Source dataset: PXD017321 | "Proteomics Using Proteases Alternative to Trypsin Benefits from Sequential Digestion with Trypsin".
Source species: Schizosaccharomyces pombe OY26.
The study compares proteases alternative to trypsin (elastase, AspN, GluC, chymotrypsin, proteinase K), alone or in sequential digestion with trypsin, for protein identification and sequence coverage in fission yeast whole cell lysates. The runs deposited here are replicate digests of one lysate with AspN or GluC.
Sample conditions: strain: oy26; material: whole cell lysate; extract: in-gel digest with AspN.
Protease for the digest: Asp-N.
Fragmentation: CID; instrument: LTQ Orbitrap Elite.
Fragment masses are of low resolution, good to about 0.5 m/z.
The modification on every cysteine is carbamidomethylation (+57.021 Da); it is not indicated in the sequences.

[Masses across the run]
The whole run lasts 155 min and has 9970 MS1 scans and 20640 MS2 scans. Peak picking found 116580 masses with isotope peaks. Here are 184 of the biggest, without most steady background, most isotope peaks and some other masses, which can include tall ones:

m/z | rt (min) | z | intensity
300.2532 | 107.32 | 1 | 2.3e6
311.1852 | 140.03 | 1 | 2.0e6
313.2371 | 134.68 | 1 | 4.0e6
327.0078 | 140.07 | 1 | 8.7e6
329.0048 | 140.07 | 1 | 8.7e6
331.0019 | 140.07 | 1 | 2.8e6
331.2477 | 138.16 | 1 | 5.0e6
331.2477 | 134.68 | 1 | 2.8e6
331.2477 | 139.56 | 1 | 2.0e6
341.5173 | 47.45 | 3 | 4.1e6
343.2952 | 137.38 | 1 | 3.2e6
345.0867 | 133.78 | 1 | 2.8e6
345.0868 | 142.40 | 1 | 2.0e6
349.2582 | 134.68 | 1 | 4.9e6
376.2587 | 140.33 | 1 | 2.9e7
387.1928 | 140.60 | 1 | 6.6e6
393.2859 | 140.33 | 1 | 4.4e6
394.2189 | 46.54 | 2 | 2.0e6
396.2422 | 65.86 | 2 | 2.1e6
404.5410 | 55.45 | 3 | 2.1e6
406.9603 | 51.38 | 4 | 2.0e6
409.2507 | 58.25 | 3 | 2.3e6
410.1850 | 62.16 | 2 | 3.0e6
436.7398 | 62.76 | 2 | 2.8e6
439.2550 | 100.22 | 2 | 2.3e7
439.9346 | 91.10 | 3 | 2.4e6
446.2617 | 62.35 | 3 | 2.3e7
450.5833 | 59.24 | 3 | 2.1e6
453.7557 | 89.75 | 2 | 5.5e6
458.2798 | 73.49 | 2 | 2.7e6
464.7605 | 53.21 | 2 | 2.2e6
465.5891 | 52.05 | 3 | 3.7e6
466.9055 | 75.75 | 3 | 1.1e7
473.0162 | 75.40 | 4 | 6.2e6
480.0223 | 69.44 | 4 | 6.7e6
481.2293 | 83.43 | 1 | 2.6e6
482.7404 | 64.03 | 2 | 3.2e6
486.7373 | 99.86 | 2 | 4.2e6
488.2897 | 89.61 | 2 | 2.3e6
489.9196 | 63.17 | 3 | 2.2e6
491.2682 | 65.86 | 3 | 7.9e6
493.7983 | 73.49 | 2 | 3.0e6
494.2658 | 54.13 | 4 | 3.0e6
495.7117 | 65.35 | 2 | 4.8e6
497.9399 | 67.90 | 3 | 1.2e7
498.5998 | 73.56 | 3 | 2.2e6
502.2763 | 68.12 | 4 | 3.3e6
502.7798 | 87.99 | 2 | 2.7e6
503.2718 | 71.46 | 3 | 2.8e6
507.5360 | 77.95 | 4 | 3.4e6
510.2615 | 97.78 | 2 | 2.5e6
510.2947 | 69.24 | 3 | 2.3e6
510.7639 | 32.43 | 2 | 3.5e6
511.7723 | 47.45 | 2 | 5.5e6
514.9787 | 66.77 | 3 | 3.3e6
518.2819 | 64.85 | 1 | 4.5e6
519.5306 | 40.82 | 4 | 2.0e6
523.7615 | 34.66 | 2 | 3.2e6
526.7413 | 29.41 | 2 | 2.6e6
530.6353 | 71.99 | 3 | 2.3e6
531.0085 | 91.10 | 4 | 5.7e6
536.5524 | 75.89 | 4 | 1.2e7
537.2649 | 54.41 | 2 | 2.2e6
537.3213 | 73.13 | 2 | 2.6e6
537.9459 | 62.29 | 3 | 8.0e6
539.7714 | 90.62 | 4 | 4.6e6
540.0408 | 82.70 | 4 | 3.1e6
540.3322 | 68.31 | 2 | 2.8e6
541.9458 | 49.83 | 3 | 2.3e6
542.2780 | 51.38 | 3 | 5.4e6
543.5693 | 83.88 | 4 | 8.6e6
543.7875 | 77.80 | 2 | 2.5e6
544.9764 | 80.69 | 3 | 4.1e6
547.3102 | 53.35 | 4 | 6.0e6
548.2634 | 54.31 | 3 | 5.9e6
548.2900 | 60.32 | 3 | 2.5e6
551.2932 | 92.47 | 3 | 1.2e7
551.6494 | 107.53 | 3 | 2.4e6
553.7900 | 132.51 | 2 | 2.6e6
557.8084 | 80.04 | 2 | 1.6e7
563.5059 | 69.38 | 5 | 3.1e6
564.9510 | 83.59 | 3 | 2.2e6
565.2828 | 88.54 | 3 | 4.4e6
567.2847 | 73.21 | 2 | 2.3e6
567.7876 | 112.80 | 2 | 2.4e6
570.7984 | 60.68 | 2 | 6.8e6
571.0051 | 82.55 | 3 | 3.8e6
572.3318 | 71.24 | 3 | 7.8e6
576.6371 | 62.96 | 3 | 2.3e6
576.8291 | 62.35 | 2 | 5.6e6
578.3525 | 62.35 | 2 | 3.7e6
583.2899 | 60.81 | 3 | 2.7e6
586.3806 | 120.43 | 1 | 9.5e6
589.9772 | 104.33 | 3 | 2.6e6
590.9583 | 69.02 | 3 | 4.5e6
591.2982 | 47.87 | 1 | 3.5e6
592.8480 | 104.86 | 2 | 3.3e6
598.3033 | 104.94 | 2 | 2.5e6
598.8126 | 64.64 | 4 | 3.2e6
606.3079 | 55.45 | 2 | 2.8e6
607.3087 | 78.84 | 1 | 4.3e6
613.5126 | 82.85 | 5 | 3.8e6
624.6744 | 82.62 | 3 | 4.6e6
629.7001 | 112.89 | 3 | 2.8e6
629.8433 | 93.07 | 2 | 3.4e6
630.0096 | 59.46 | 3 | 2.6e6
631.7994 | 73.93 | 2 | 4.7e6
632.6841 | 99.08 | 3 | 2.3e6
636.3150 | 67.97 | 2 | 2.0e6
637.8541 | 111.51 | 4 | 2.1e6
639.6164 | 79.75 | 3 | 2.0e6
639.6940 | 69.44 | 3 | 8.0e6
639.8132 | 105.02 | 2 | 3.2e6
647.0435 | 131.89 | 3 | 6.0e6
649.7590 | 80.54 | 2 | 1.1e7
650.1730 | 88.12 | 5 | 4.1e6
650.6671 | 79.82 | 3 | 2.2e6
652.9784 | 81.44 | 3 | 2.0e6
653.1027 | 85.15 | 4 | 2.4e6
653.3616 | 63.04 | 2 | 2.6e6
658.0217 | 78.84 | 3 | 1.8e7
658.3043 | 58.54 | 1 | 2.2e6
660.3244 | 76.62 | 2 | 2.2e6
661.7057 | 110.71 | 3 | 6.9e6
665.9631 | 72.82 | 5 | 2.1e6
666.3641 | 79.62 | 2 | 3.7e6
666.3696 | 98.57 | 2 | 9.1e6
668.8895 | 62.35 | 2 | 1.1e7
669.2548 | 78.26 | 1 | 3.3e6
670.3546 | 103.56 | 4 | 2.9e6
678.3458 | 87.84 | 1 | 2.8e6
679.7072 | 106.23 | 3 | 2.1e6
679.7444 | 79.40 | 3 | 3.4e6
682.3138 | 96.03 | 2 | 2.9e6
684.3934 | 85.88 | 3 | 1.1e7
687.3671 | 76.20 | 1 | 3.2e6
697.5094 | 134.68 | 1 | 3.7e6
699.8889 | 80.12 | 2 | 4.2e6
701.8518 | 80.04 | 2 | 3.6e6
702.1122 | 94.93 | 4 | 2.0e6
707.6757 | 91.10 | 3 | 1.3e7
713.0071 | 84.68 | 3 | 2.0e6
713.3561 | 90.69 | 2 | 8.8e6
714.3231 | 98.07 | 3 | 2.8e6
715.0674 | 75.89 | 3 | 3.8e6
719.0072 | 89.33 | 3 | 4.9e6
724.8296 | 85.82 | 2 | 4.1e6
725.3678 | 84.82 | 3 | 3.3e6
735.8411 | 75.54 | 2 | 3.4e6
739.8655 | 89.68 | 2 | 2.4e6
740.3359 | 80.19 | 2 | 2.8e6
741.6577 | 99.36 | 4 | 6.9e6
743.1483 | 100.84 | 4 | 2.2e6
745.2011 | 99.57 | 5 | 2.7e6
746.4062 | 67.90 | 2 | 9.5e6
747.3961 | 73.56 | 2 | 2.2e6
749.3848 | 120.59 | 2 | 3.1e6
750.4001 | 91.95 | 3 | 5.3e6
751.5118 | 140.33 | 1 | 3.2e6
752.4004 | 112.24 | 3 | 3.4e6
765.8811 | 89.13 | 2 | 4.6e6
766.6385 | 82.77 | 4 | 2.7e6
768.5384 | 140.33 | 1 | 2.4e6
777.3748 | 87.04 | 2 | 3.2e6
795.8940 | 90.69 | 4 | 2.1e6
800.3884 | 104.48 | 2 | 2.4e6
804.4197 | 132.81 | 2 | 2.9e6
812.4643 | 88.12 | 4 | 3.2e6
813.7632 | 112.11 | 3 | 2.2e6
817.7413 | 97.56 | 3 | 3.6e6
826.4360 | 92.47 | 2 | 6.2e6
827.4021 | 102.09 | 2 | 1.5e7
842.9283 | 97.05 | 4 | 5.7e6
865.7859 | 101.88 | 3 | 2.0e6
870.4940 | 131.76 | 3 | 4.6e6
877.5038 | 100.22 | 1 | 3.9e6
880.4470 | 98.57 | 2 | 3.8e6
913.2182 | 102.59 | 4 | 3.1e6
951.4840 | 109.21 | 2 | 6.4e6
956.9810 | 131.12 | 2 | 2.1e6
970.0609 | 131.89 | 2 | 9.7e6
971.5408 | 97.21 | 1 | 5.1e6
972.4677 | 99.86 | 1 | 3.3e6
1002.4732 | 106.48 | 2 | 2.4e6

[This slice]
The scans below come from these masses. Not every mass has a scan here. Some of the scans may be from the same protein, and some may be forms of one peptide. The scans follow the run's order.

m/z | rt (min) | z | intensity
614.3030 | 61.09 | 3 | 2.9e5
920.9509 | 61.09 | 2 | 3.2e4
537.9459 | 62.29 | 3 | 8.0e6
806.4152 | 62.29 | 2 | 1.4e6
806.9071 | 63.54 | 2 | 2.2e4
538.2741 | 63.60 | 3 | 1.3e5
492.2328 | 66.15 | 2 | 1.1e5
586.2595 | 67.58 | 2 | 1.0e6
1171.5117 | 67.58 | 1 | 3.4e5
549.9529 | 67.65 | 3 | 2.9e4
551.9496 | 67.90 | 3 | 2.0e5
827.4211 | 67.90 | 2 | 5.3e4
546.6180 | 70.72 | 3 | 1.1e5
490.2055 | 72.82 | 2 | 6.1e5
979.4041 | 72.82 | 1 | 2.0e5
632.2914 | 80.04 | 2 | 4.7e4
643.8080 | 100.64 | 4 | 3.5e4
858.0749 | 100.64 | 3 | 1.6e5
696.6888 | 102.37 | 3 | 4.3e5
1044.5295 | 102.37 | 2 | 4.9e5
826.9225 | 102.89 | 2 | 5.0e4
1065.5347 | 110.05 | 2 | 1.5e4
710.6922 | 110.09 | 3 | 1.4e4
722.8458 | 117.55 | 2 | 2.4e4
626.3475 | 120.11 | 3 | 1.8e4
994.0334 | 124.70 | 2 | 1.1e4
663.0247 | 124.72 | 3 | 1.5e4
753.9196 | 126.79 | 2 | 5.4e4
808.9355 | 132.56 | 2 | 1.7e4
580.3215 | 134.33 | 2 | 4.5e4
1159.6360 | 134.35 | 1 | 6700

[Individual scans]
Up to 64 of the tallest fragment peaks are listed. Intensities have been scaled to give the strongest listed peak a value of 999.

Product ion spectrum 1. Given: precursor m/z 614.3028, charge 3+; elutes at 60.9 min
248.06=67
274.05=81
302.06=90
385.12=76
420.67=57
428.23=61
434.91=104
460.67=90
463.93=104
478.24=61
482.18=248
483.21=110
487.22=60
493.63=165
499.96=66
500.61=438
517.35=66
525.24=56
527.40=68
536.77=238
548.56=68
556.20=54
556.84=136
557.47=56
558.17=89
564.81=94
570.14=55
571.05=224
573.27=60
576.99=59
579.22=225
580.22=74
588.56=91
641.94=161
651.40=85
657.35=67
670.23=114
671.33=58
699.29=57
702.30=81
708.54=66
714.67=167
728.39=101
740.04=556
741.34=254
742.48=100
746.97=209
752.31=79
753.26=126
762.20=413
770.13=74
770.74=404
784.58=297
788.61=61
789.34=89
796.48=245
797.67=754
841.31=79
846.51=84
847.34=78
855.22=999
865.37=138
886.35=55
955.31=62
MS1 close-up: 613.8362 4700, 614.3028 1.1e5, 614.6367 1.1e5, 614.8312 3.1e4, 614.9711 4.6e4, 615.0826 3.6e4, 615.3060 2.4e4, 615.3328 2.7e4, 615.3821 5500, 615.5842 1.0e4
Suggested sequence: DWGKAVASANARPPTADN
Confidence: 0.99
Also possible: none
Fragment matches: 248.06 (y2), 274.05 (a2), 302.06 (b2 or y3-NH3), 434.91 (b9-H2O²⁺), 478.24 (y9²⁺), 487.22 (b4), 500.61 (b10²⁺), 517.35 (y5), 557.47 (y11²⁺), 558.17 (b5), 657.35 (b6), 728.39 (b7), 752.31 (y7-H2O), 762.20 (b15²⁺), 770.74 (y16²⁺), 797.67 (b16²⁺), 841.31 (y8), 855.22 (b17²⁺), 886.35 (b9), 955.31 (y9)

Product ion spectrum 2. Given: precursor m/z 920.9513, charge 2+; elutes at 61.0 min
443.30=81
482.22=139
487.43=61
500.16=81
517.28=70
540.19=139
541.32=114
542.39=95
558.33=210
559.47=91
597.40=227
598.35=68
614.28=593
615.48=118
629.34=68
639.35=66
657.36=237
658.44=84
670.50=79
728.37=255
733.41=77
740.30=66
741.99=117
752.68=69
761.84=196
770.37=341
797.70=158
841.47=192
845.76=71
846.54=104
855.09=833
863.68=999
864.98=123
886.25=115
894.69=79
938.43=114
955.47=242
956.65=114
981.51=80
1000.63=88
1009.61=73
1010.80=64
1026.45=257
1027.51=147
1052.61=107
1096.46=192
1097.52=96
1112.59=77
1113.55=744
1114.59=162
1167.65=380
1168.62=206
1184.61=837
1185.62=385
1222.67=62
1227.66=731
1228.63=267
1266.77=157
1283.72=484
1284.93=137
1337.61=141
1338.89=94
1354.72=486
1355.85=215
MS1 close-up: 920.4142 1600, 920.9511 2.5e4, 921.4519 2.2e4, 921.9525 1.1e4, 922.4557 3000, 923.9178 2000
Same neutral mass as scan 1, at another charge and at about the same time. The peaks in common include scan 1's b4, b5, b6, b7, b17²⁺, y5, y8 and y9.
Suggested sequence: DWGKAVASANARPPTADN
Confidence: 0.99
Also possible: none
Fragment matches: 487.43 (b4), 517.28 (y5), 540.19 (b5-H2O), 558.33 (b5), 559.47 (b5 M+1), 614.28 (y6), 629.34 (a6), 639.35 (b6-H2O), 657.36 (b6), 658.44 (b6 M+1), 728.37 (b7), 741.99 (y15²⁺), 770.37 (y7), 841.47 (y8), 855.09 (b17²⁺), 863.68 (y17²⁺), 938.43 (y9-NH3), 955.47 (y9), 956.65 (y9 M+1), 1000.63 (b10), 1009.61 (y10-NH3), 1026.45 (y10), 1027.51 (y10 M+1), 1113.55 (y11), 1114.59 (y11 M+1), 1184.61 (y12), 1185.62 (y12 M+1), 1227.66 (b12), 1228.63 (b12 M+1), 1283.72 (y13), 1354.72 (y14), 1355.85 (y14 M+1)

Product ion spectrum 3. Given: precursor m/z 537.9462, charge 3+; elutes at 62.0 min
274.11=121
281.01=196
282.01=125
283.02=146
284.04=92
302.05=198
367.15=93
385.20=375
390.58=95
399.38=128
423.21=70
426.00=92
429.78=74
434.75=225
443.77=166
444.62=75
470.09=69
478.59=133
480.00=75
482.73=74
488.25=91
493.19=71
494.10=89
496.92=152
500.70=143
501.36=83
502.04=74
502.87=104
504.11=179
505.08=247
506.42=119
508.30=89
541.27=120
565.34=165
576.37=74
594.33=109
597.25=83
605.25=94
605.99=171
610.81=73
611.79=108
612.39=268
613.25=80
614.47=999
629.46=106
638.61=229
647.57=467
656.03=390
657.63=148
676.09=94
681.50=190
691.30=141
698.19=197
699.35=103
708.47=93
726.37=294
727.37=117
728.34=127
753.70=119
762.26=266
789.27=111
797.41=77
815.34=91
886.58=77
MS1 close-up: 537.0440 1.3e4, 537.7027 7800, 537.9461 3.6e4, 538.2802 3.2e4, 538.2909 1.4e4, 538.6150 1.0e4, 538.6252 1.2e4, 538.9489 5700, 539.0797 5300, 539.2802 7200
Against scan 1, the neutral mass is about 229.07 Da lighter. The peaks in common include scan 1's b7, b9 and b10²⁺. Moved by the same mass, divided by the ion's charge: that scan's y8 to 612.39 (y6 here), y9 to 726.37 (y7 here), y16²⁺ to 656.03 (y14²⁺ here).
Suggested sequence: DWGKAVASANARPPTA
Confidence: 0.99
Also possible: none
Fragment matches: 274.11 (a2), 302.05 (b2), 367.15 (y4-H2O), 385.20 (y4), 399.38 (y8²⁺ or b8-H2O²⁺), 443.77 (b9²⁺), 478.59 (y10²⁺), 500.70 (b10²⁺), 541.27 (y5), 594.33 (y6-H2O), 612.39 (y6), 613.25 (y6 M+1), 614.47 (b12²⁺), 656.03 (y14²⁺), 726.37 (y7), 727.37 (y7 M+1), 728.34 (b7), 815.34 (b8), 886.58 (b9)

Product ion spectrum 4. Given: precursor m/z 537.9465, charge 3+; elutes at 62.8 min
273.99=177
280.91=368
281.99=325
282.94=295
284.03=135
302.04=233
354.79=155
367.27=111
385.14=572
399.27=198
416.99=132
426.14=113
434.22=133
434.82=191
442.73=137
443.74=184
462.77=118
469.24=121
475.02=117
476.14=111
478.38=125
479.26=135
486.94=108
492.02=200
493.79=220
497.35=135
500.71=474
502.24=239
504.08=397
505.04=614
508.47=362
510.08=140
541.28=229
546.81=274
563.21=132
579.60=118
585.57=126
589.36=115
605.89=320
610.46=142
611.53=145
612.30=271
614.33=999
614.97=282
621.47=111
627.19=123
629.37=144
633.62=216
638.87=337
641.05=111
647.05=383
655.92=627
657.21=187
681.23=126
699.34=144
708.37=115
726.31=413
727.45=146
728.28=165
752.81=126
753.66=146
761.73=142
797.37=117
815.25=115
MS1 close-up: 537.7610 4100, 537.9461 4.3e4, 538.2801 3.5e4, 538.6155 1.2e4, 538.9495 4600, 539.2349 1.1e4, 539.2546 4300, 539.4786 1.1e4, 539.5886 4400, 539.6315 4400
Same precursor as scan 3. The peaks in common include that scan's b10²⁺, b12²⁺, y4, y5, y6, y7, y10²⁺ and y14²⁺.
Suggested sequence: DWGKAVASANARPPTA
Confidence: 0.99
Also possible: none
Fragment matches: 302.04 (b2), 385.14 (y4), 399.27 (y8²⁺ or b8-H2O²⁺), 442.73 (y9²⁺), 443.74 (b9²⁺), 478.38 (y10²⁺), 500.71 (b10²⁺), 508.47 (b15³⁺), 541.28 (y5), 563.21 (y12²⁺), 612.30 (y6), 614.33 (b12²⁺), 655.92 (y14²⁺), 657.21 (b6), 726.31 (y7), 727.45 (y7 M+1), 728.28 (b7), 797.37 (y8), 815.25 (b8)

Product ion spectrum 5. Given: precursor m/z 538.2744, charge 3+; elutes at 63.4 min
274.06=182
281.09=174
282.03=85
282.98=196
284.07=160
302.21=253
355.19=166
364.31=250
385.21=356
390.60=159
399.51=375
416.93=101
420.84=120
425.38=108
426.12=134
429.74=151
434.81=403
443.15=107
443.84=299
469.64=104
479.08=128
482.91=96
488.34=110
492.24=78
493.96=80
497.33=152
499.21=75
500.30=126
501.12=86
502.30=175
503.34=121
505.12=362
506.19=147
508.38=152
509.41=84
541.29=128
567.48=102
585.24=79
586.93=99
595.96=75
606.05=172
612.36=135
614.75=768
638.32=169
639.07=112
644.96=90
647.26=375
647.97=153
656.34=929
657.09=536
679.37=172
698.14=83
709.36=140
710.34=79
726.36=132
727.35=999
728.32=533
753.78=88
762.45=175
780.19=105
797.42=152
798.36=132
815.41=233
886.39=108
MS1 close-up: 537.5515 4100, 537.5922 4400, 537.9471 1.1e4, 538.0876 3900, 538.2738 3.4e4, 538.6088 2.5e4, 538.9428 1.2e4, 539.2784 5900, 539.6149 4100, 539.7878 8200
Compared with scan 4, the neutral mass is about 0.98 Da heavier. The peaks in common include that scan's b8, b12²⁺, y4, y5, y6 and y14²⁺.
Suggested sequence: DWGKAVASAN[Deamidated]ARPPTA
Confidence: 0.99
Also possible: none
Fragment matches: 274.06 (a2), 385.21 (y4), 399.51 (y8²⁺ or b8-H2O²⁺), 492.24 (b10-H2O²⁺), 541.29 (y5), 612.36 (y6), 614.75 (b12²⁺), 656.34 (y14²⁺), 709.36 (y7-H2O), 727.35 (y7), 762.45 (b15²⁺), 797.42 (b8-H2O), 815.41 (b8), 886.39 (b9)

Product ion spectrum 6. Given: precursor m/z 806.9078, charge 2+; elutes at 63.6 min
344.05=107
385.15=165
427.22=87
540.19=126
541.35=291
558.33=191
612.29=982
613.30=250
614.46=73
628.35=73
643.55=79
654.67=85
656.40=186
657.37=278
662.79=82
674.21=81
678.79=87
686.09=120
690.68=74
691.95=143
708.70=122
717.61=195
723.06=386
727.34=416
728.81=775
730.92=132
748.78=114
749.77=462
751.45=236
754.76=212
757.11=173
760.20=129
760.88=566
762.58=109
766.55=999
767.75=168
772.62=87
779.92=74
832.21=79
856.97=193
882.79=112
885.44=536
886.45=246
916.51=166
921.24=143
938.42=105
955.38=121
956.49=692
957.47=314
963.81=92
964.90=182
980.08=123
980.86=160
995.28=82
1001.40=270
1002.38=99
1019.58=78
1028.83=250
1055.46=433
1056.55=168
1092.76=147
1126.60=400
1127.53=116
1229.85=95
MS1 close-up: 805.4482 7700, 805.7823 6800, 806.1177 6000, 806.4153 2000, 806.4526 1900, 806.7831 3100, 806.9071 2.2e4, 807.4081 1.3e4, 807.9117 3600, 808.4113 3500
Same neutral mass as scan 5, in a different charge state and at about the same time. Recurring here: that scan's b15²⁺, y4, y5, y6, y7 and y14²⁺.
Suggested sequence: DWGKAVASAN[Deamidated]ARPPTA
Confidence: 0.98
Also possible: none
Fragment matches: 385.15 (y4), 540.19 (b5-H2O), 541.35 (y5), 558.33 (b5), 612.29 (y6), 613.30 (y6 M+1), 656.40 (y14²⁺), 657.37 (b6), 727.34 (y7), 749.77 (y15²⁺), 762.58 (b15²⁺), 885.44 (y9), 956.49 (y10), 957.47 (y10 M+1), 1001.40 (b10), 1002.38 (b10 M+1), 1055.46 (y11), 1056.55 (y11 M+1), 1126.60 (y12), 1127.53 (y12 M+1)

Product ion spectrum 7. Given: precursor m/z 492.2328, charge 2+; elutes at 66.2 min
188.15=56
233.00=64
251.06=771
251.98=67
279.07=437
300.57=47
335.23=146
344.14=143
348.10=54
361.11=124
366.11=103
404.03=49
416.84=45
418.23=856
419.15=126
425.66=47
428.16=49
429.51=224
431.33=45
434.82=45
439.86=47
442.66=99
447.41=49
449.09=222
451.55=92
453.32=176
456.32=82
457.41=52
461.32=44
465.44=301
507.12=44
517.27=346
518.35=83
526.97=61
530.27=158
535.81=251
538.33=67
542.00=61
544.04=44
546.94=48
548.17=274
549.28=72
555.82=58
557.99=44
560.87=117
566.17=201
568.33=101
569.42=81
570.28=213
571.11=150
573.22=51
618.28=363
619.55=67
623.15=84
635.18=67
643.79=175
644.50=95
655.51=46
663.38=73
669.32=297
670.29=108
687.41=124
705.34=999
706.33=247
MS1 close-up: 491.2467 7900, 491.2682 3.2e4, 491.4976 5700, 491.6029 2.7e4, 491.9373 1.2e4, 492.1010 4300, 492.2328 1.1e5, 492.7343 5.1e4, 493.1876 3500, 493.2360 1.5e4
Suggested sequence: DYSTVGWR
Confidence: 0.99
Also possible: none
Fragment matches: 251.06 (a2), 279.07 (b2), 344.14 (y2-NH3 or y6-H2O²⁺), 348.10 (b3-H2O), 361.11 (y2), 366.11 (b3), 418.23 (y3), 419.15 (y3 M+1), 449.09 (b4-H2O), 517.27 (y4), 518.35 (y4 M+1), 548.17 (b5-H2O), 549.28 (b5-H2O M+1), 566.17 (b5), 618.28 (y5), 623.15 (b6), 705.34 (y6), 706.33 (y6 M+1)

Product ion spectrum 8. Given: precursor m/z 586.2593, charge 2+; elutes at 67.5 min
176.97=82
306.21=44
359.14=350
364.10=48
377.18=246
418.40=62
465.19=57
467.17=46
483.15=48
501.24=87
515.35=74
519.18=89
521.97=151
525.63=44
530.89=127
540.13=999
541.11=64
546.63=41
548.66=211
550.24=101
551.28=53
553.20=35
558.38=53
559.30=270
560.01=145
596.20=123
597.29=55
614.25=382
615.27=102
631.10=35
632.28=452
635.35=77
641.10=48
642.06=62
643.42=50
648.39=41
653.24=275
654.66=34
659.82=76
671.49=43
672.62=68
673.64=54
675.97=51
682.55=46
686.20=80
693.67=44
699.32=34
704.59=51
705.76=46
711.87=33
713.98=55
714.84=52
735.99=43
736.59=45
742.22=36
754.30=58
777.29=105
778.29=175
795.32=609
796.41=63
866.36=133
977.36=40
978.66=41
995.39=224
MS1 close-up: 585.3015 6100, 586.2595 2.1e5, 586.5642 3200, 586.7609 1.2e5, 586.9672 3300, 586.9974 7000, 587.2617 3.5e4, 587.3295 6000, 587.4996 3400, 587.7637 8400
Suggested sequence: DSNTTLYAETG
Confidence: 0.99
Also possible: none
Fragment matches: 176.97 (y2), 306.21 (y3), 359.14 (y4-H2O), 377.18 (y4), 501.24 (b5-H2O), 519.18 (b5), 540.13 (y5), 541.11 (y5 M+1), 614.25 (b6-H2O), 632.28 (b6), 635.35 (y6-H2O), 653.24 (y6), 754.30 (y7), 777.29 (b7-H2O), 778.29 (b7-NH3), 795.32 (b7), 796.41 (b7 M+1), 866.36 (b8), 977.36 (b9-H2O), 995.39 (b9)

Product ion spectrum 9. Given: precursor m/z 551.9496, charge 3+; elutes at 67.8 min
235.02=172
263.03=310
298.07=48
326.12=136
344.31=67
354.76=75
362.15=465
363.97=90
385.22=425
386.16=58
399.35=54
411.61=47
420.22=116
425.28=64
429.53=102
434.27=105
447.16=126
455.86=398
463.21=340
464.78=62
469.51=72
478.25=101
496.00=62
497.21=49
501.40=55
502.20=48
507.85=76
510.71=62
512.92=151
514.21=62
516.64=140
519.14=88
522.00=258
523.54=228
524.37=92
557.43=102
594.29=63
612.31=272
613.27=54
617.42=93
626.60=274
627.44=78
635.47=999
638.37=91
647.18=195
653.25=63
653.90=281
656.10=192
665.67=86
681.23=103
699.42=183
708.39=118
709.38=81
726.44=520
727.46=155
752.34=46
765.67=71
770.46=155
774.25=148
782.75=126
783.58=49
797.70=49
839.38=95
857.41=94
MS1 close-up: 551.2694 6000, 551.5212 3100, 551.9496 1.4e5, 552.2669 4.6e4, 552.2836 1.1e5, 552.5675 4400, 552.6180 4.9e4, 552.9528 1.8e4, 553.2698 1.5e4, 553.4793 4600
Compared with scan 4, this peptide measures about 42.01 Da heavier. Shared peaks include that scan's y4, y6, y7, y10²⁺ and y14²⁺. Moved by the same mass, divided by the ion's charge: that scan's b2 to 344.31, b6 to 699.42, b7 to 770.46, b8 to 857.41, b9²⁺ to 464.78.
Suggested sequence: [Acetyl]-DWGKAVASANARPPTA
Confidence: 0.70
Also possible: none
Fragment matches: 326.12 (b2-H2O), 344.31 (b2), 363.97 (y7²⁺), 385.22 (y4), 386.16 (y4 M+1), 399.35 (y8²⁺), 420.22 (b8-H2O²⁺), 429.53 (b8²⁺), 455.86 (b9-H2O²⁺), 464.78 (b9²⁺), 478.25 (y10²⁺), 512.92 (b10-H2O²⁺), 522.00 (b10²⁺), 557.43 (b11²⁺), 594.29 (y6-H2O), 612.31 (y6), 613.27 (y6 M+1), 635.47 (b12²⁺), 656.10 (y14²⁺), 699.42 (b6), 708.39 (y7-H2O), 726.44 (y7), 727.46 (y7 M+1), 752.34 (b7-H2O), 770.46 (b7), 857.41 (b8)

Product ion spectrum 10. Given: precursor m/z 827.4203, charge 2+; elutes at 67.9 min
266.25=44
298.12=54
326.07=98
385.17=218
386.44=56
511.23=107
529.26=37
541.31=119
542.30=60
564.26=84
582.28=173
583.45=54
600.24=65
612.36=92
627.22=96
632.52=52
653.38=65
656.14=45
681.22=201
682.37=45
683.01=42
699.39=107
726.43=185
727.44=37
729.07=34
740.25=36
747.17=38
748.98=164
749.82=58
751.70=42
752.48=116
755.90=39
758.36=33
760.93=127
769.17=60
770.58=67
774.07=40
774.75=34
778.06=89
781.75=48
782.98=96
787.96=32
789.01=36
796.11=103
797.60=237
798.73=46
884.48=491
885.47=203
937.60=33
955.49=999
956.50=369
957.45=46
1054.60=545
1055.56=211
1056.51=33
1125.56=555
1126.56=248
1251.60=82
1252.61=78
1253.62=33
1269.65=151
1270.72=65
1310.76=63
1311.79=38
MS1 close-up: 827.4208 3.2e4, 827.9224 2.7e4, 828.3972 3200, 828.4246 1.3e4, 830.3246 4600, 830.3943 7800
Compared with scan 4, this peptide measures about 42.01 Da heavier. Shared peaks include that scan's y4, y5, y6, y7 and y8. Moved by the same mass: scan 4's b6 to 699.39.
Suggested sequence: [Acetyl]-DWGKAVASANARPPTA
Confidence: 0.75
Also possible: none
Fragment matches: 326.07 (b2-H2O), 385.17 (y4), 511.23 (b4-H2O), 529.26 (b4), 541.31 (y5), 582.28 (b5-H2O), 583.45 (b5-H2O M+1), 600.24 (b5), 612.36 (y6), 681.22 (b6-H2O), 699.39 (b6), 726.43 (y7), 727.44 (y7 M+1), 748.98 (y15²⁺), 752.48 (b7-H2O), 782.98 (b15²⁺), 797.60 (y8), 798.73 (y8 M+1), 884.48 (y9), 885.47 (y9 M+1), 937.60 (y10-H2O), 955.49 (y10), 956.50 (y10 M+1), 1054.60 (y11), 1055.56 (y11 M+1), 1125.56 (y12), 1126.56 (y12 M+1), 1251.60 (b12-H2O), 1269.65 (b12), 1270.72 (b12 M+1), 1310.76 (y14), 1311.79 (y14 M+1)

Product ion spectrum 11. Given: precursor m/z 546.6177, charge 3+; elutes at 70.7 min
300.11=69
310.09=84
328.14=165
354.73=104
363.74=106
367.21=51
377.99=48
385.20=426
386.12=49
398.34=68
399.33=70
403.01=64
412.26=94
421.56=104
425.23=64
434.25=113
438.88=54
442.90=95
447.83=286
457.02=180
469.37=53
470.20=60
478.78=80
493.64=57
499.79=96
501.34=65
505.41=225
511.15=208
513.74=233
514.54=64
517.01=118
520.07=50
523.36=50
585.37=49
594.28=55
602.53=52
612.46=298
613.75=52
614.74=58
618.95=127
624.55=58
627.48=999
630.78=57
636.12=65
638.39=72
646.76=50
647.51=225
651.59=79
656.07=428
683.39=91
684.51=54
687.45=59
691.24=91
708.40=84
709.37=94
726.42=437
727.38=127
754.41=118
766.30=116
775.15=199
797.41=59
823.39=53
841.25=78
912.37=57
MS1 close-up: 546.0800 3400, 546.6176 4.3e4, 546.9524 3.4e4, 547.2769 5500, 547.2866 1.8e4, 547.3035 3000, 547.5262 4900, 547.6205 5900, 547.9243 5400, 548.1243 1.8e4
Compared with scan 4, the neutral mass is about 26.01 Da heavier. Shared peaks include that scan's y6, y7, y8, y9²⁺ and y14²⁺. Shifted by that mass, divided by the ion's charge: that scan's b2 to 328.14, b6 to 683.39, b7 to 754.41, b9²⁺ to 457.02, b10²⁺ to 513.74.
Suggested sequence: [Delta:H(2)C(2)]-DWGKAVASANARPPTA
Confidence: 0.75
Also possible: none
Fragment matches: 300.11 (a2), 310.09 (b2-H2O), 328.14 (b2), 363.74 (y7²⁺), 385.20 (y4 or b3), 399.33 (y8²⁺), 412.26 (b8-H2O²⁺), 421.56 (b8²⁺), 442.90 (y9²⁺), 447.83 (b9-H2O²⁺), 457.02 (b9²⁺), 499.79 (y15³⁺), 513.74 (b10²⁺), 523.36 (y5-H2O), 612.46 (y6), 627.48 (y13²⁺ or b12²⁺), 656.07 (y14²⁺), 683.39 (b6), 708.40 (y7-H2O), 709.37 (y7-NH3), 726.42 (y7), 727.38 (y7 M+1), 754.41 (b7), 775.15 (b15²⁺), 797.41 (y8), 823.39 (b8-H2O)

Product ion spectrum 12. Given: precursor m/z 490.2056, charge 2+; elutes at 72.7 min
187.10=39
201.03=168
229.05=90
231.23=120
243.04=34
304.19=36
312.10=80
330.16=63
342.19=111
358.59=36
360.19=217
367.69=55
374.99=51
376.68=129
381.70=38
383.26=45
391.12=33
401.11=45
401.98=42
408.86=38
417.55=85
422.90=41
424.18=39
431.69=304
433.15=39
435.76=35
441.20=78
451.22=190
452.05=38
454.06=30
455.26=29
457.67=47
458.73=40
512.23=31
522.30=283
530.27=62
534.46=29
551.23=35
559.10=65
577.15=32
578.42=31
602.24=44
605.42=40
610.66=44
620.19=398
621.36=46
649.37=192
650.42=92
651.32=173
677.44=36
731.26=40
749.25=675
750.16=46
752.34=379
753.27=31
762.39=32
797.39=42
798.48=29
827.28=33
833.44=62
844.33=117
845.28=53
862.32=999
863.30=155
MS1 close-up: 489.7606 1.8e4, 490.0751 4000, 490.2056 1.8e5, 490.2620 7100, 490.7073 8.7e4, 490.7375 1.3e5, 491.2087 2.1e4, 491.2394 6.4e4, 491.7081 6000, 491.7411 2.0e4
Suggested sequence: DDCTQELV
Confidence: 0.95
Also possible: none
Fragment matches: 231.23 (y2), 342.19 (y3-H2O), 360.19 (y3), 391.12 (b3), 602.24 (b5-H2O), 620.19 (b5), 621.36 (b5 M+1), 749.25 (y6 or b6), 844.33 (b7-H2O), 862.32 (b7), 863.30 (b7 M+1)

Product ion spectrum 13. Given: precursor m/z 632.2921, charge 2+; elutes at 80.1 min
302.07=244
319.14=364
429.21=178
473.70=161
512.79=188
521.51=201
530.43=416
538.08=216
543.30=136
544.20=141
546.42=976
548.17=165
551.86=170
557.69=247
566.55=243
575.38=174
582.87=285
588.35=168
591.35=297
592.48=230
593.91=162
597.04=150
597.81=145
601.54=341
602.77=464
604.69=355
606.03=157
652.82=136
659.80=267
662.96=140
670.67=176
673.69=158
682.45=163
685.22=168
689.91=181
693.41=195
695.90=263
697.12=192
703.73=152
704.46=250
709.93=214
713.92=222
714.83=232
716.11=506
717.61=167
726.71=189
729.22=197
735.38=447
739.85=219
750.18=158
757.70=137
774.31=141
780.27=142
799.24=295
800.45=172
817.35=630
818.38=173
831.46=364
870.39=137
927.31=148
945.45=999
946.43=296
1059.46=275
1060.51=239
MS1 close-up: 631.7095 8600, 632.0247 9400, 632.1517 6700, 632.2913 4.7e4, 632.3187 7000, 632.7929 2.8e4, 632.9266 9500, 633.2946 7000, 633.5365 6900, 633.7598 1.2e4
Suggested sequence: DGPYN[Deamidated]RIQNW
Confidence: 0.95
Also possible: none
Fragment matches: 302.07 (y2-NH3), 319.14 (y2), 429.21 (y3-H2O), 530.43 (b9²⁺), 543.30 (y4-NH3), 546.42 (y8²⁺), 548.17 (b5), 817.35 (b7), 818.38 (b7 M+1), 831.46 (y6), 945.45 (b8), 946.43 (b8 M+1), 1059.46 (b9)

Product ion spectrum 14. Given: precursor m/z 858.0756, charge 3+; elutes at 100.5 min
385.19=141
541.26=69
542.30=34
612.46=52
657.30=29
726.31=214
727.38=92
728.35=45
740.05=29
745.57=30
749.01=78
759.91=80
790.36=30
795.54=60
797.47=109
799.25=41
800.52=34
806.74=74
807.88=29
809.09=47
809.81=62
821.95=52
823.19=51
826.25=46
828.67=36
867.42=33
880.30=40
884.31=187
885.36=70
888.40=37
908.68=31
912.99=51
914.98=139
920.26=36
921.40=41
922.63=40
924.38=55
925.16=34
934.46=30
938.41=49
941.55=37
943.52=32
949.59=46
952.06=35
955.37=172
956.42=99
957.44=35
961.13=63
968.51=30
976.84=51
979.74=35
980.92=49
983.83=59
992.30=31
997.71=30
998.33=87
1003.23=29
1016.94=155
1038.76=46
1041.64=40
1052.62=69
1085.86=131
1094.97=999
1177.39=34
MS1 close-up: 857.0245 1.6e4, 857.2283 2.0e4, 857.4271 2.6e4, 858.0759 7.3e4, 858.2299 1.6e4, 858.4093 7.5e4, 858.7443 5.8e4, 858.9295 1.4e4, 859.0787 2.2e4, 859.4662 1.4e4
Compared with scan 4, this peptide measures about 960.39 Da heavier. Shared peaks include scan 4's y4, y5, y7 and y8. Moved by the same mass, divided by the ion's charge: scan 4's b10²⁺ to 980.92 (b18²⁺ here), b12²⁺ to 1094.97 (b20²⁺ here).
Suggested sequence: DDCTQELVDWGKAVASANARPPTA
Confidence: 0.90
Also possible: none
Fragment matches: 385.19 (y4), 541.26 (y5), 726.31 (y7), 727.38 (y7 M+1), 759.91 (b13²⁺), 797.47 (y8), 884.31 (y9), 885.36 (y9 M+1), 888.40 (b16²⁺), 914.98 (b17-H2O²⁺), 955.37 (y10), 956.42 (y10 M+1), 980.92 (b18²⁺), 1016.94 (b19²⁺), 1085.86 (b20-H2O²⁺ or b20-NH3²⁺), 1094.97 (b20²⁺)

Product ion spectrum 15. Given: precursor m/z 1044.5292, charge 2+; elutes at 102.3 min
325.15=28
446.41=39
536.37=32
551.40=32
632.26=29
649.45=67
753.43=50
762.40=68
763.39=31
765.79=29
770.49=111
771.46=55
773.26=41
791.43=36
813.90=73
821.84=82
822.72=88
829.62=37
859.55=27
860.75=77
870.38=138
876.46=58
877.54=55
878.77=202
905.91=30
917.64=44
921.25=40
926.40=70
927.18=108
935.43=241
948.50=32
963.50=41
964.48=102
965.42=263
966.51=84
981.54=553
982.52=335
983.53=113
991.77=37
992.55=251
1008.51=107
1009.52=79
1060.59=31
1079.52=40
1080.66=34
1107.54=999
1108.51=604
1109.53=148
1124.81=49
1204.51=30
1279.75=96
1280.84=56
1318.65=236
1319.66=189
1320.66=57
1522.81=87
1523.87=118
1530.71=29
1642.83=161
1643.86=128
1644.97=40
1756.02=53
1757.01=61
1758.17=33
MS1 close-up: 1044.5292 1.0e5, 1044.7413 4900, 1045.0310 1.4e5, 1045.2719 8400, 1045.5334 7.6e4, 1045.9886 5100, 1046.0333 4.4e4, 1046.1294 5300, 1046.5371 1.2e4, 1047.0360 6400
Suggested sequence: DYSTVGWRAAPNPNILLNS
Confidence: 0.99
Also possible: none
Fragment matches: 446.41 (y4), 753.43 (y7-NH3), 770.49 (y7), 771.46 (y7 M+1), 791.43 (b7-H2O), 821.84 (b15²⁺), 878.77 (b16²⁺), 948.50 (b8-NH3), 963.50 (y9-H2O), 964.48 (y9-NH3), 965.42 (b8), 966.51 (b8 M+1), 981.54 (y9), 982.52 (y9 M+1), 1008.51 (a9), 1079.52 (a10), 1107.54 (b10), 1108.51 (b10 M+1), 1204.51 (b11), 1279.75 (y12), 1280.84 (y12 M+1), 1318.65 (b12), 1319.66 (b12 M+1), 1522.81 (y14), 1642.83 (b15), 1643.86 (b15 M+1), 1756.02 (b16), 1757.01 (b16 M+1)

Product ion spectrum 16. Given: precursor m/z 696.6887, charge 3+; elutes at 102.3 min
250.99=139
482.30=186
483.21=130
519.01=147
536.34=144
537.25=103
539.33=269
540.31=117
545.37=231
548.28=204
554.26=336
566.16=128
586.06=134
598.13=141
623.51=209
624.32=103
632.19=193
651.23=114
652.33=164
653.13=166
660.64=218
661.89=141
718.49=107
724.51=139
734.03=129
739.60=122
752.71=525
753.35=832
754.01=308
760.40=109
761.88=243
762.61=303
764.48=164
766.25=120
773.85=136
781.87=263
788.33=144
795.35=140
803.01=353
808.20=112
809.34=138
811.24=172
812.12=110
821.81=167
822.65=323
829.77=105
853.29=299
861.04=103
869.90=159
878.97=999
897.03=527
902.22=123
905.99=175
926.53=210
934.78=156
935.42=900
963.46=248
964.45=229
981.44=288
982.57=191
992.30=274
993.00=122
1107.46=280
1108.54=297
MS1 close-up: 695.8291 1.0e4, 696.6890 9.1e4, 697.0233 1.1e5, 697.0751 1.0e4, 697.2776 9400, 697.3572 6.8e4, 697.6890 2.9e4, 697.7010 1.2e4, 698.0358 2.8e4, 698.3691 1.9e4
The same neutral mass as scan 15, at another charge and at about the same time. The peaks in common include that scan's b10, b15²⁺ and y9.
Suggested sequence: DYSTVGWRAAPNPNILLNS
Confidence: 0.99
Also possible: none
Fragment matches: 250.99 (a2), 519.01 (b9²⁺), 545.37 (b10-H2O²⁺), 548.28 (b5-H2O), 554.26 (b10²⁺), 566.16 (b5), 761.88 (y14²⁺), 809.34 (b7), 821.81 (b15²⁺), 935.42 (b17²⁺), 981.44 (y9), 982.57 (y9 M+1), 992.30 (b18²⁺), 1107.46 (b10)

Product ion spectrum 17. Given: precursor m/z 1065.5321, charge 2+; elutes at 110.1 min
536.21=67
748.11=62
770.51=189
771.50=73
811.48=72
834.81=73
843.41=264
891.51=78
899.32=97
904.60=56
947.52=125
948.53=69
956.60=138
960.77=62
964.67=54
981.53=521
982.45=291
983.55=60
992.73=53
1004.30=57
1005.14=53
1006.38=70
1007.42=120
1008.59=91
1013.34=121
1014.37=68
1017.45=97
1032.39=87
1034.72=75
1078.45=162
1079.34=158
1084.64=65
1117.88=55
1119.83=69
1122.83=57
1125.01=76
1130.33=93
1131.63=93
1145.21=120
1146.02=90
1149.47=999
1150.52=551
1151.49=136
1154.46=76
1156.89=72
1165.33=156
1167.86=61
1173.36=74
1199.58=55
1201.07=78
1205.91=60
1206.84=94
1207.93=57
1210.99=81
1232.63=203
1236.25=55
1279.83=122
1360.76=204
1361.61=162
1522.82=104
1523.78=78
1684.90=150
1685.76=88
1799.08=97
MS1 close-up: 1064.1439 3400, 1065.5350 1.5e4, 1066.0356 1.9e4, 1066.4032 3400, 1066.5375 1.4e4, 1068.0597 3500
Against scan 16, the neutral mass is about 42.01 Da heavier. Recurring here: scan 16's y9. Shifted by that mass, divided by the ion's charge: that scan's b10 to 1149.47, b18²⁺ to 1013.34.
Suggested sequence: [Acetyl]-DYSTVGWRAAPNPNILLNS
Confidence: 0.85
Also possible: none
Fragment matches: 770.51 (y7), 771.50 (y7 M+1), 811.48 (y15²⁺), 981.53 (y9), 982.45 (y9 M+1), 1007.42 (b8), 1008.59 (b8 M+1), 1013.34 (b18²⁺), 1034.72 (y10-H2O), 1078.45 (b9), 1131.63 (b10-H2O), 1149.47 (b10), 1150.52 (b10 M+1), 1279.83 (y12), 1360.76 (b12), 1361.61 (b12 M+1), 1522.82 (y14), 1523.78 (y14 M+1), 1684.90 (b15), 1685.76 (b15 M+1)

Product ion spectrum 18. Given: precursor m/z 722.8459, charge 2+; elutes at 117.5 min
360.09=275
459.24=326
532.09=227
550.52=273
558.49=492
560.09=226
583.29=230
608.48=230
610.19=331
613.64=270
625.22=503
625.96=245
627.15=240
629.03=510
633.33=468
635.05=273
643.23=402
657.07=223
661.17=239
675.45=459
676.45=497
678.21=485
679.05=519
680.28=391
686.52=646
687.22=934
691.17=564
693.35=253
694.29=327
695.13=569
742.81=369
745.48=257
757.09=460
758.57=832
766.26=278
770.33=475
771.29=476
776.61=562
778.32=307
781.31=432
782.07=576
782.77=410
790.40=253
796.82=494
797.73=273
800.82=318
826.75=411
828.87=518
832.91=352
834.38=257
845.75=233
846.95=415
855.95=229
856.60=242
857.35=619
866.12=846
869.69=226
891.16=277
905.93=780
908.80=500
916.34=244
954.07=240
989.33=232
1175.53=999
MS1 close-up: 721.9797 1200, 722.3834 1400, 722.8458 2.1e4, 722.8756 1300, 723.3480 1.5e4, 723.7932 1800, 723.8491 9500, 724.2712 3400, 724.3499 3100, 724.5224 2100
Suggested sequence: DDVEVEEVFLPPG
Confidence: 0.90
Also possible: none
Fragment matches: 459.24 (b4), 687.22 (b6), 758.57 (y7), 1175.53 (b10)

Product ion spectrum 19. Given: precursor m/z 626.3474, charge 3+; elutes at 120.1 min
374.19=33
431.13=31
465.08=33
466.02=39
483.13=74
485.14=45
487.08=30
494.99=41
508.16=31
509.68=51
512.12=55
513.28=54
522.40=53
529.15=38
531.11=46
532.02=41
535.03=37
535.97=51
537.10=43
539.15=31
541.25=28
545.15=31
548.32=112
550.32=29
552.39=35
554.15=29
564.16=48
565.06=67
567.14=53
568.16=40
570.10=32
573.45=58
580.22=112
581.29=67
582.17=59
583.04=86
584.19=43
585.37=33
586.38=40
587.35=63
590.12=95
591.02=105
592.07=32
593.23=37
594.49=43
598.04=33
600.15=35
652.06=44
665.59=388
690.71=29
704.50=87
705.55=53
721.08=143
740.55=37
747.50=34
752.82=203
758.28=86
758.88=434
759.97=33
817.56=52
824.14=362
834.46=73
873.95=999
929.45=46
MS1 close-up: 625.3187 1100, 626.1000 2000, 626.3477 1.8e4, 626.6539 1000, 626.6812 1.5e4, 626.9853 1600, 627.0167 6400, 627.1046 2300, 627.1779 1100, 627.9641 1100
Suggested sequence: DRVDNFLSLLRPYGVL
Confidence: 0.99
Also possible: none
Fragment matches: 548.32 (y5), 665.59 (b11²⁺), 704.50 (y6), 817.56 (y7), 824.14 (b14²⁺), 873.95 (b15²⁺)

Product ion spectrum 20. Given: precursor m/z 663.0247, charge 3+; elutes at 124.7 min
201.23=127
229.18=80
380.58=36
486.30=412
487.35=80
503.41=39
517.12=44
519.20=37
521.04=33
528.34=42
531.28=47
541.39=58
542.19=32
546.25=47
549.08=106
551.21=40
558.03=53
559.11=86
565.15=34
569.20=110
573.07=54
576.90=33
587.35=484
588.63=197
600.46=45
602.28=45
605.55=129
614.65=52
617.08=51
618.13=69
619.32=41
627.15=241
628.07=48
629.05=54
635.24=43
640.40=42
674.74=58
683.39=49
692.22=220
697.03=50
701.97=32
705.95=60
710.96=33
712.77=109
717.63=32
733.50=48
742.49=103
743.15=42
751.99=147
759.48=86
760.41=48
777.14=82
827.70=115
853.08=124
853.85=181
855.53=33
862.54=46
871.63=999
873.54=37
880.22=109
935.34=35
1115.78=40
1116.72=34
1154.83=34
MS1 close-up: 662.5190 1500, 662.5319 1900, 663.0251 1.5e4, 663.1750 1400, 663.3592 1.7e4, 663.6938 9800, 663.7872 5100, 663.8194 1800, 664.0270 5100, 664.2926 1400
Suggested sequence: DISTETIILELTATPDRV
Confidence: 0.99
Also possible: none
Fragment matches: 201.23 (a2), 229.18 (b2), 486.30 (y4), 487.35 (y4 M+1), 528.34 (b5-H2O), 546.25 (b5), 558.03 (y10²⁺), 569.20 (y5-H2O), 587.35 (y5), 605.55 (y11-H2O²⁺), 640.40 (y6-H2O), 692.22 (b13-H2O²⁺), 712.77 (y13-H2O²⁺ or y13-NH3²⁺), 759.48 (y7), 777.14 (y14-H2O²⁺), 827.70 (y15-H2O²⁺), 873.54 (b8), 880.22 (y16²⁺), 1115.78 (b10), 1116.72 (b10 M+1)

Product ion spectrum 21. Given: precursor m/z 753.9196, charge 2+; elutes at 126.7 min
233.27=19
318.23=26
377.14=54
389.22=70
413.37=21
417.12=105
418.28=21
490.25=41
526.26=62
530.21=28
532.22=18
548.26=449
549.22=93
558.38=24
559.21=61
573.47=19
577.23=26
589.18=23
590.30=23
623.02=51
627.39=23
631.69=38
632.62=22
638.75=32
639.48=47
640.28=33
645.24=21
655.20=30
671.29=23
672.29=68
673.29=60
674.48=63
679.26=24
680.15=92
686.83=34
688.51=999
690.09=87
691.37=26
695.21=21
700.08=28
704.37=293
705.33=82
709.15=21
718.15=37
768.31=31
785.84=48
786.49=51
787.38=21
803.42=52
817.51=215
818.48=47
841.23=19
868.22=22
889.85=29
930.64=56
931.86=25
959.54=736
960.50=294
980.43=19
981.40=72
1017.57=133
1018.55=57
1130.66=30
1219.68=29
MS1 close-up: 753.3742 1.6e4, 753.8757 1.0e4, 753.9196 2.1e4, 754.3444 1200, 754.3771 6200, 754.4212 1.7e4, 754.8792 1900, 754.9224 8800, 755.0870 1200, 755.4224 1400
Against scan 19, the neutral mass is about 370.20 Da lighter. The peaks in common include scan 19's y5, y6 and y7. Shifted by that mass, divided by the ion's charge: scan 19's b15²⁺ to 688.51 (b12²⁺ here).
Suggested sequence: DNFLSLLRPYGVL
Confidence: 0.99
Also possible: none
Fragment matches: 377.14 (b3), 490.25 (b4), 530.21 (y5-H2O), 548.26 (y5), 559.21 (b5-H2O), 577.23 (b5), 672.29 (b6-H2O), 688.51 (b12²⁺), 704.37 (y6), 705.33 (y6 M+1), 803.42 (b7), 817.51 (y7), 818.48 (y7 M+1), 930.64 (y8), 959.54 (b8), 960.50 (b8 M+1), 1017.57 (y9), 1018.55 (y9 M+1), 1130.66 (y10), 1219.68 (b10)

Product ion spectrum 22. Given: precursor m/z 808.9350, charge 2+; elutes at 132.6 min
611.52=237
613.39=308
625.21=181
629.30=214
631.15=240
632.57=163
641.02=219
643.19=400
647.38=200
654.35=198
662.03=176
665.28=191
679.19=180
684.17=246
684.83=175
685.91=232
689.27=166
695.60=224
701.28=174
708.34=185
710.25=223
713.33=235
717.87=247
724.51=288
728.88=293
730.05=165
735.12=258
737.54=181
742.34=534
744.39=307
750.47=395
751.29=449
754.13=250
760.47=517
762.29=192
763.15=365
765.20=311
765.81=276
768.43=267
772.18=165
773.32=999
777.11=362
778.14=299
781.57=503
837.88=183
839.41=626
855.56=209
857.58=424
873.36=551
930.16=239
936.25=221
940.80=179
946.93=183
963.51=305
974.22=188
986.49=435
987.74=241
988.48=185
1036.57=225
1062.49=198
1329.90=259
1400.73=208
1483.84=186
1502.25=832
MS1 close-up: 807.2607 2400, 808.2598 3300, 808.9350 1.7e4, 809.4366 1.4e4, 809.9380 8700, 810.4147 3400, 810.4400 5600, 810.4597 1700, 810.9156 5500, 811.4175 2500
Suggested sequence: DISTETIILELTATP
Confidence: 0.80
Also possible: IDSTETIILELTATP (0.20)
The order of two neighbouring residues is in doubt.
Fragment matches (first sequence): 629.30 (b6-H2O), 647.38 (b6), 742.34 (b7-H2O), 744.39 (y7), 760.47 (b7), 855.56 (b8-H2O), 857.58 (y8), 873.36 (b8), 986.49 (b9), 1329.90 (b12), 1400.73 (b13), 1483.84 (b14-H2O or y14-H2O)

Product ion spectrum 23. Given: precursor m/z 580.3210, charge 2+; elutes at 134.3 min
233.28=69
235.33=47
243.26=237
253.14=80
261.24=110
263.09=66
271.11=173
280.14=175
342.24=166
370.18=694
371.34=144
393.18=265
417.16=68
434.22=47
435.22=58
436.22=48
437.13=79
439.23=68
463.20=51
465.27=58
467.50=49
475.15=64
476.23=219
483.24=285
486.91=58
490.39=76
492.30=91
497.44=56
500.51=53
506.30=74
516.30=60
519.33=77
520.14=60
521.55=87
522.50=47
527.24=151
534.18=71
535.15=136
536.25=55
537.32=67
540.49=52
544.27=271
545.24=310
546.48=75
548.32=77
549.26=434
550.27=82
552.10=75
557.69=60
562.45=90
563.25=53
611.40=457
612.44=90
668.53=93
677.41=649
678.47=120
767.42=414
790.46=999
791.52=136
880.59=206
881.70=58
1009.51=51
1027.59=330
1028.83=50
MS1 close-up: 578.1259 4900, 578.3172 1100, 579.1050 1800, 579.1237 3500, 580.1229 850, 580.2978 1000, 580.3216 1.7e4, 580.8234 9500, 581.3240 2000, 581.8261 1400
Suggested sequence: [Acetyl]-DLVIGAGVLFN
Confidence: 0.85
Also possible: none
Fragment matches: 243.26 (a2), 253.14 (b2-H2O), 263.09 (y2-NH3), 271.11 (b2), 280.14 (y2), 342.24 (a3), 370.18 (b3), 371.34 (b3 M+1), 393.18 (y3), 465.27 (b4-H2O), 483.24 (b4), 492.30 (y4), 549.26 (y5), 550.27 (y5 M+1), 611.40 (b6), 612.44 (b6 M+1), 677.41 (y7), 678.47 (y7 M+1), 767.42 (b8), 790.46 (y8), 791.52 (y8 M+1), 880.59 (b9), 881.70 (b9 M+1), 1009.51 (b10-H2O), 1027.59 (b10)

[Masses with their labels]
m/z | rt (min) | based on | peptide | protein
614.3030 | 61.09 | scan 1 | DWGKAVASANARPPTADN | pdc101
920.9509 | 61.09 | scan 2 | DWGKAVASANARPPTADN | pdc101
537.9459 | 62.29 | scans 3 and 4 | DWGKAVASANARPPTA | pdc101
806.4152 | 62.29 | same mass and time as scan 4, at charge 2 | DWGKAVASANARPPTA | pdc101
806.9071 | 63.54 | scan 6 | DWGKAVASAN[Deamidated]ARPPTA | pdc101
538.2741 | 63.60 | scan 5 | DWGKAVASAN[Deamidated]ARPPTA | pdc101
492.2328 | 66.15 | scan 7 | DYSTVGWR | pdc101
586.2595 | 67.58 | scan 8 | DSNTTLYAETG | pdc101
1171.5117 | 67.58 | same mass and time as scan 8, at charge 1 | DSNTTLYAETG | pdc101
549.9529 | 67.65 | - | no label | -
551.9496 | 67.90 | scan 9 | [Acetyl]-DWGKAVASANARPPTA (uncertain) | pdc101, if the peptide is right
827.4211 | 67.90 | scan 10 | [Acetyl]-DWGKAVASANARPPTA (uncertain) | pdc101, if the peptide is right
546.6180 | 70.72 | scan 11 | [Delta:H(2)C(2)]-DWGKAVASANARPPTA (uncertain) | pdc101, if the peptide is right
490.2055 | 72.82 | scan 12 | DDCTQELV | pdc101
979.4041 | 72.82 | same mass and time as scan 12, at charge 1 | DDCTQELV | pdc101
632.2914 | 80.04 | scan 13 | DGPYN[Deamidated]RIQNW | pdc101
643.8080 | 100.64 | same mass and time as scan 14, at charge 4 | DDCTQELVDWGKAVASANARPPTA | pdc101
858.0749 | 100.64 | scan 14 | DDCTQELVDWGKAVASANARPPTA | pdc101
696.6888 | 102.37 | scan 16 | DYSTVGWRAAPNPNILLNS | pdc101
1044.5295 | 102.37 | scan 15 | DYSTVGWRAAPNPNILLNS | pdc101
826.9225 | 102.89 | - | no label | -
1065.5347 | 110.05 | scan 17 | [Acetyl]-DYSTVGWRAAPNPNILLNS | pdc101
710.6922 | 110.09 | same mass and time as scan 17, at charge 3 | [Acetyl]-DYSTVGWRAAPNPNILLNS | pdc101
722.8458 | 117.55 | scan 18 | DDVEVEEVFLPPG | SPBC14C8.04
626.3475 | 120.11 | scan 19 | DRVDNFLSLLRPYGVL | SPBC14C8.04
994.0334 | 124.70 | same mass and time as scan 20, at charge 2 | DISTETIILELTATPDRV | SPBC14C8.04
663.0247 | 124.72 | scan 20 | DISTETIILELTATPDRV | SPBC14C8.04
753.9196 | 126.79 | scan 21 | DNFLSLLRPYGVL | SPBC14C8.04
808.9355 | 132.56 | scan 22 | DISTETIILELTATP (uncertain) | SPBC14C8.04, if the peptide is right
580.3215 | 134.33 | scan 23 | [Acetyl]-DLVIGAGVLFN | pdc101
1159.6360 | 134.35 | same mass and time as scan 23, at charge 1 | [Acetyl]-DLVIGAGVLFN | pdc101

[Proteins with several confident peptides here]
- Scans 1, 2, 3, 4, 5, 6, 7, 8, 12, 13, 14, 15, 16, 17 and 23: 9 peptides of Probable pyruvate decarboxylase Pdc101 (pdc101, Q92345). These scans cover residues 285-314, 385-395, 484-493 and 544-569 of its 569 residues. Scans 9, 10 and 11 may belong here too.
- Scans 18, 19, 20 and 21: 4 peptides of Probable acetolactate synthase small subunit (SPBC14C8.04, O60086). These scans cover residues 222-252 and 277-289 of its 289 residues. Scan 22 may belong here too.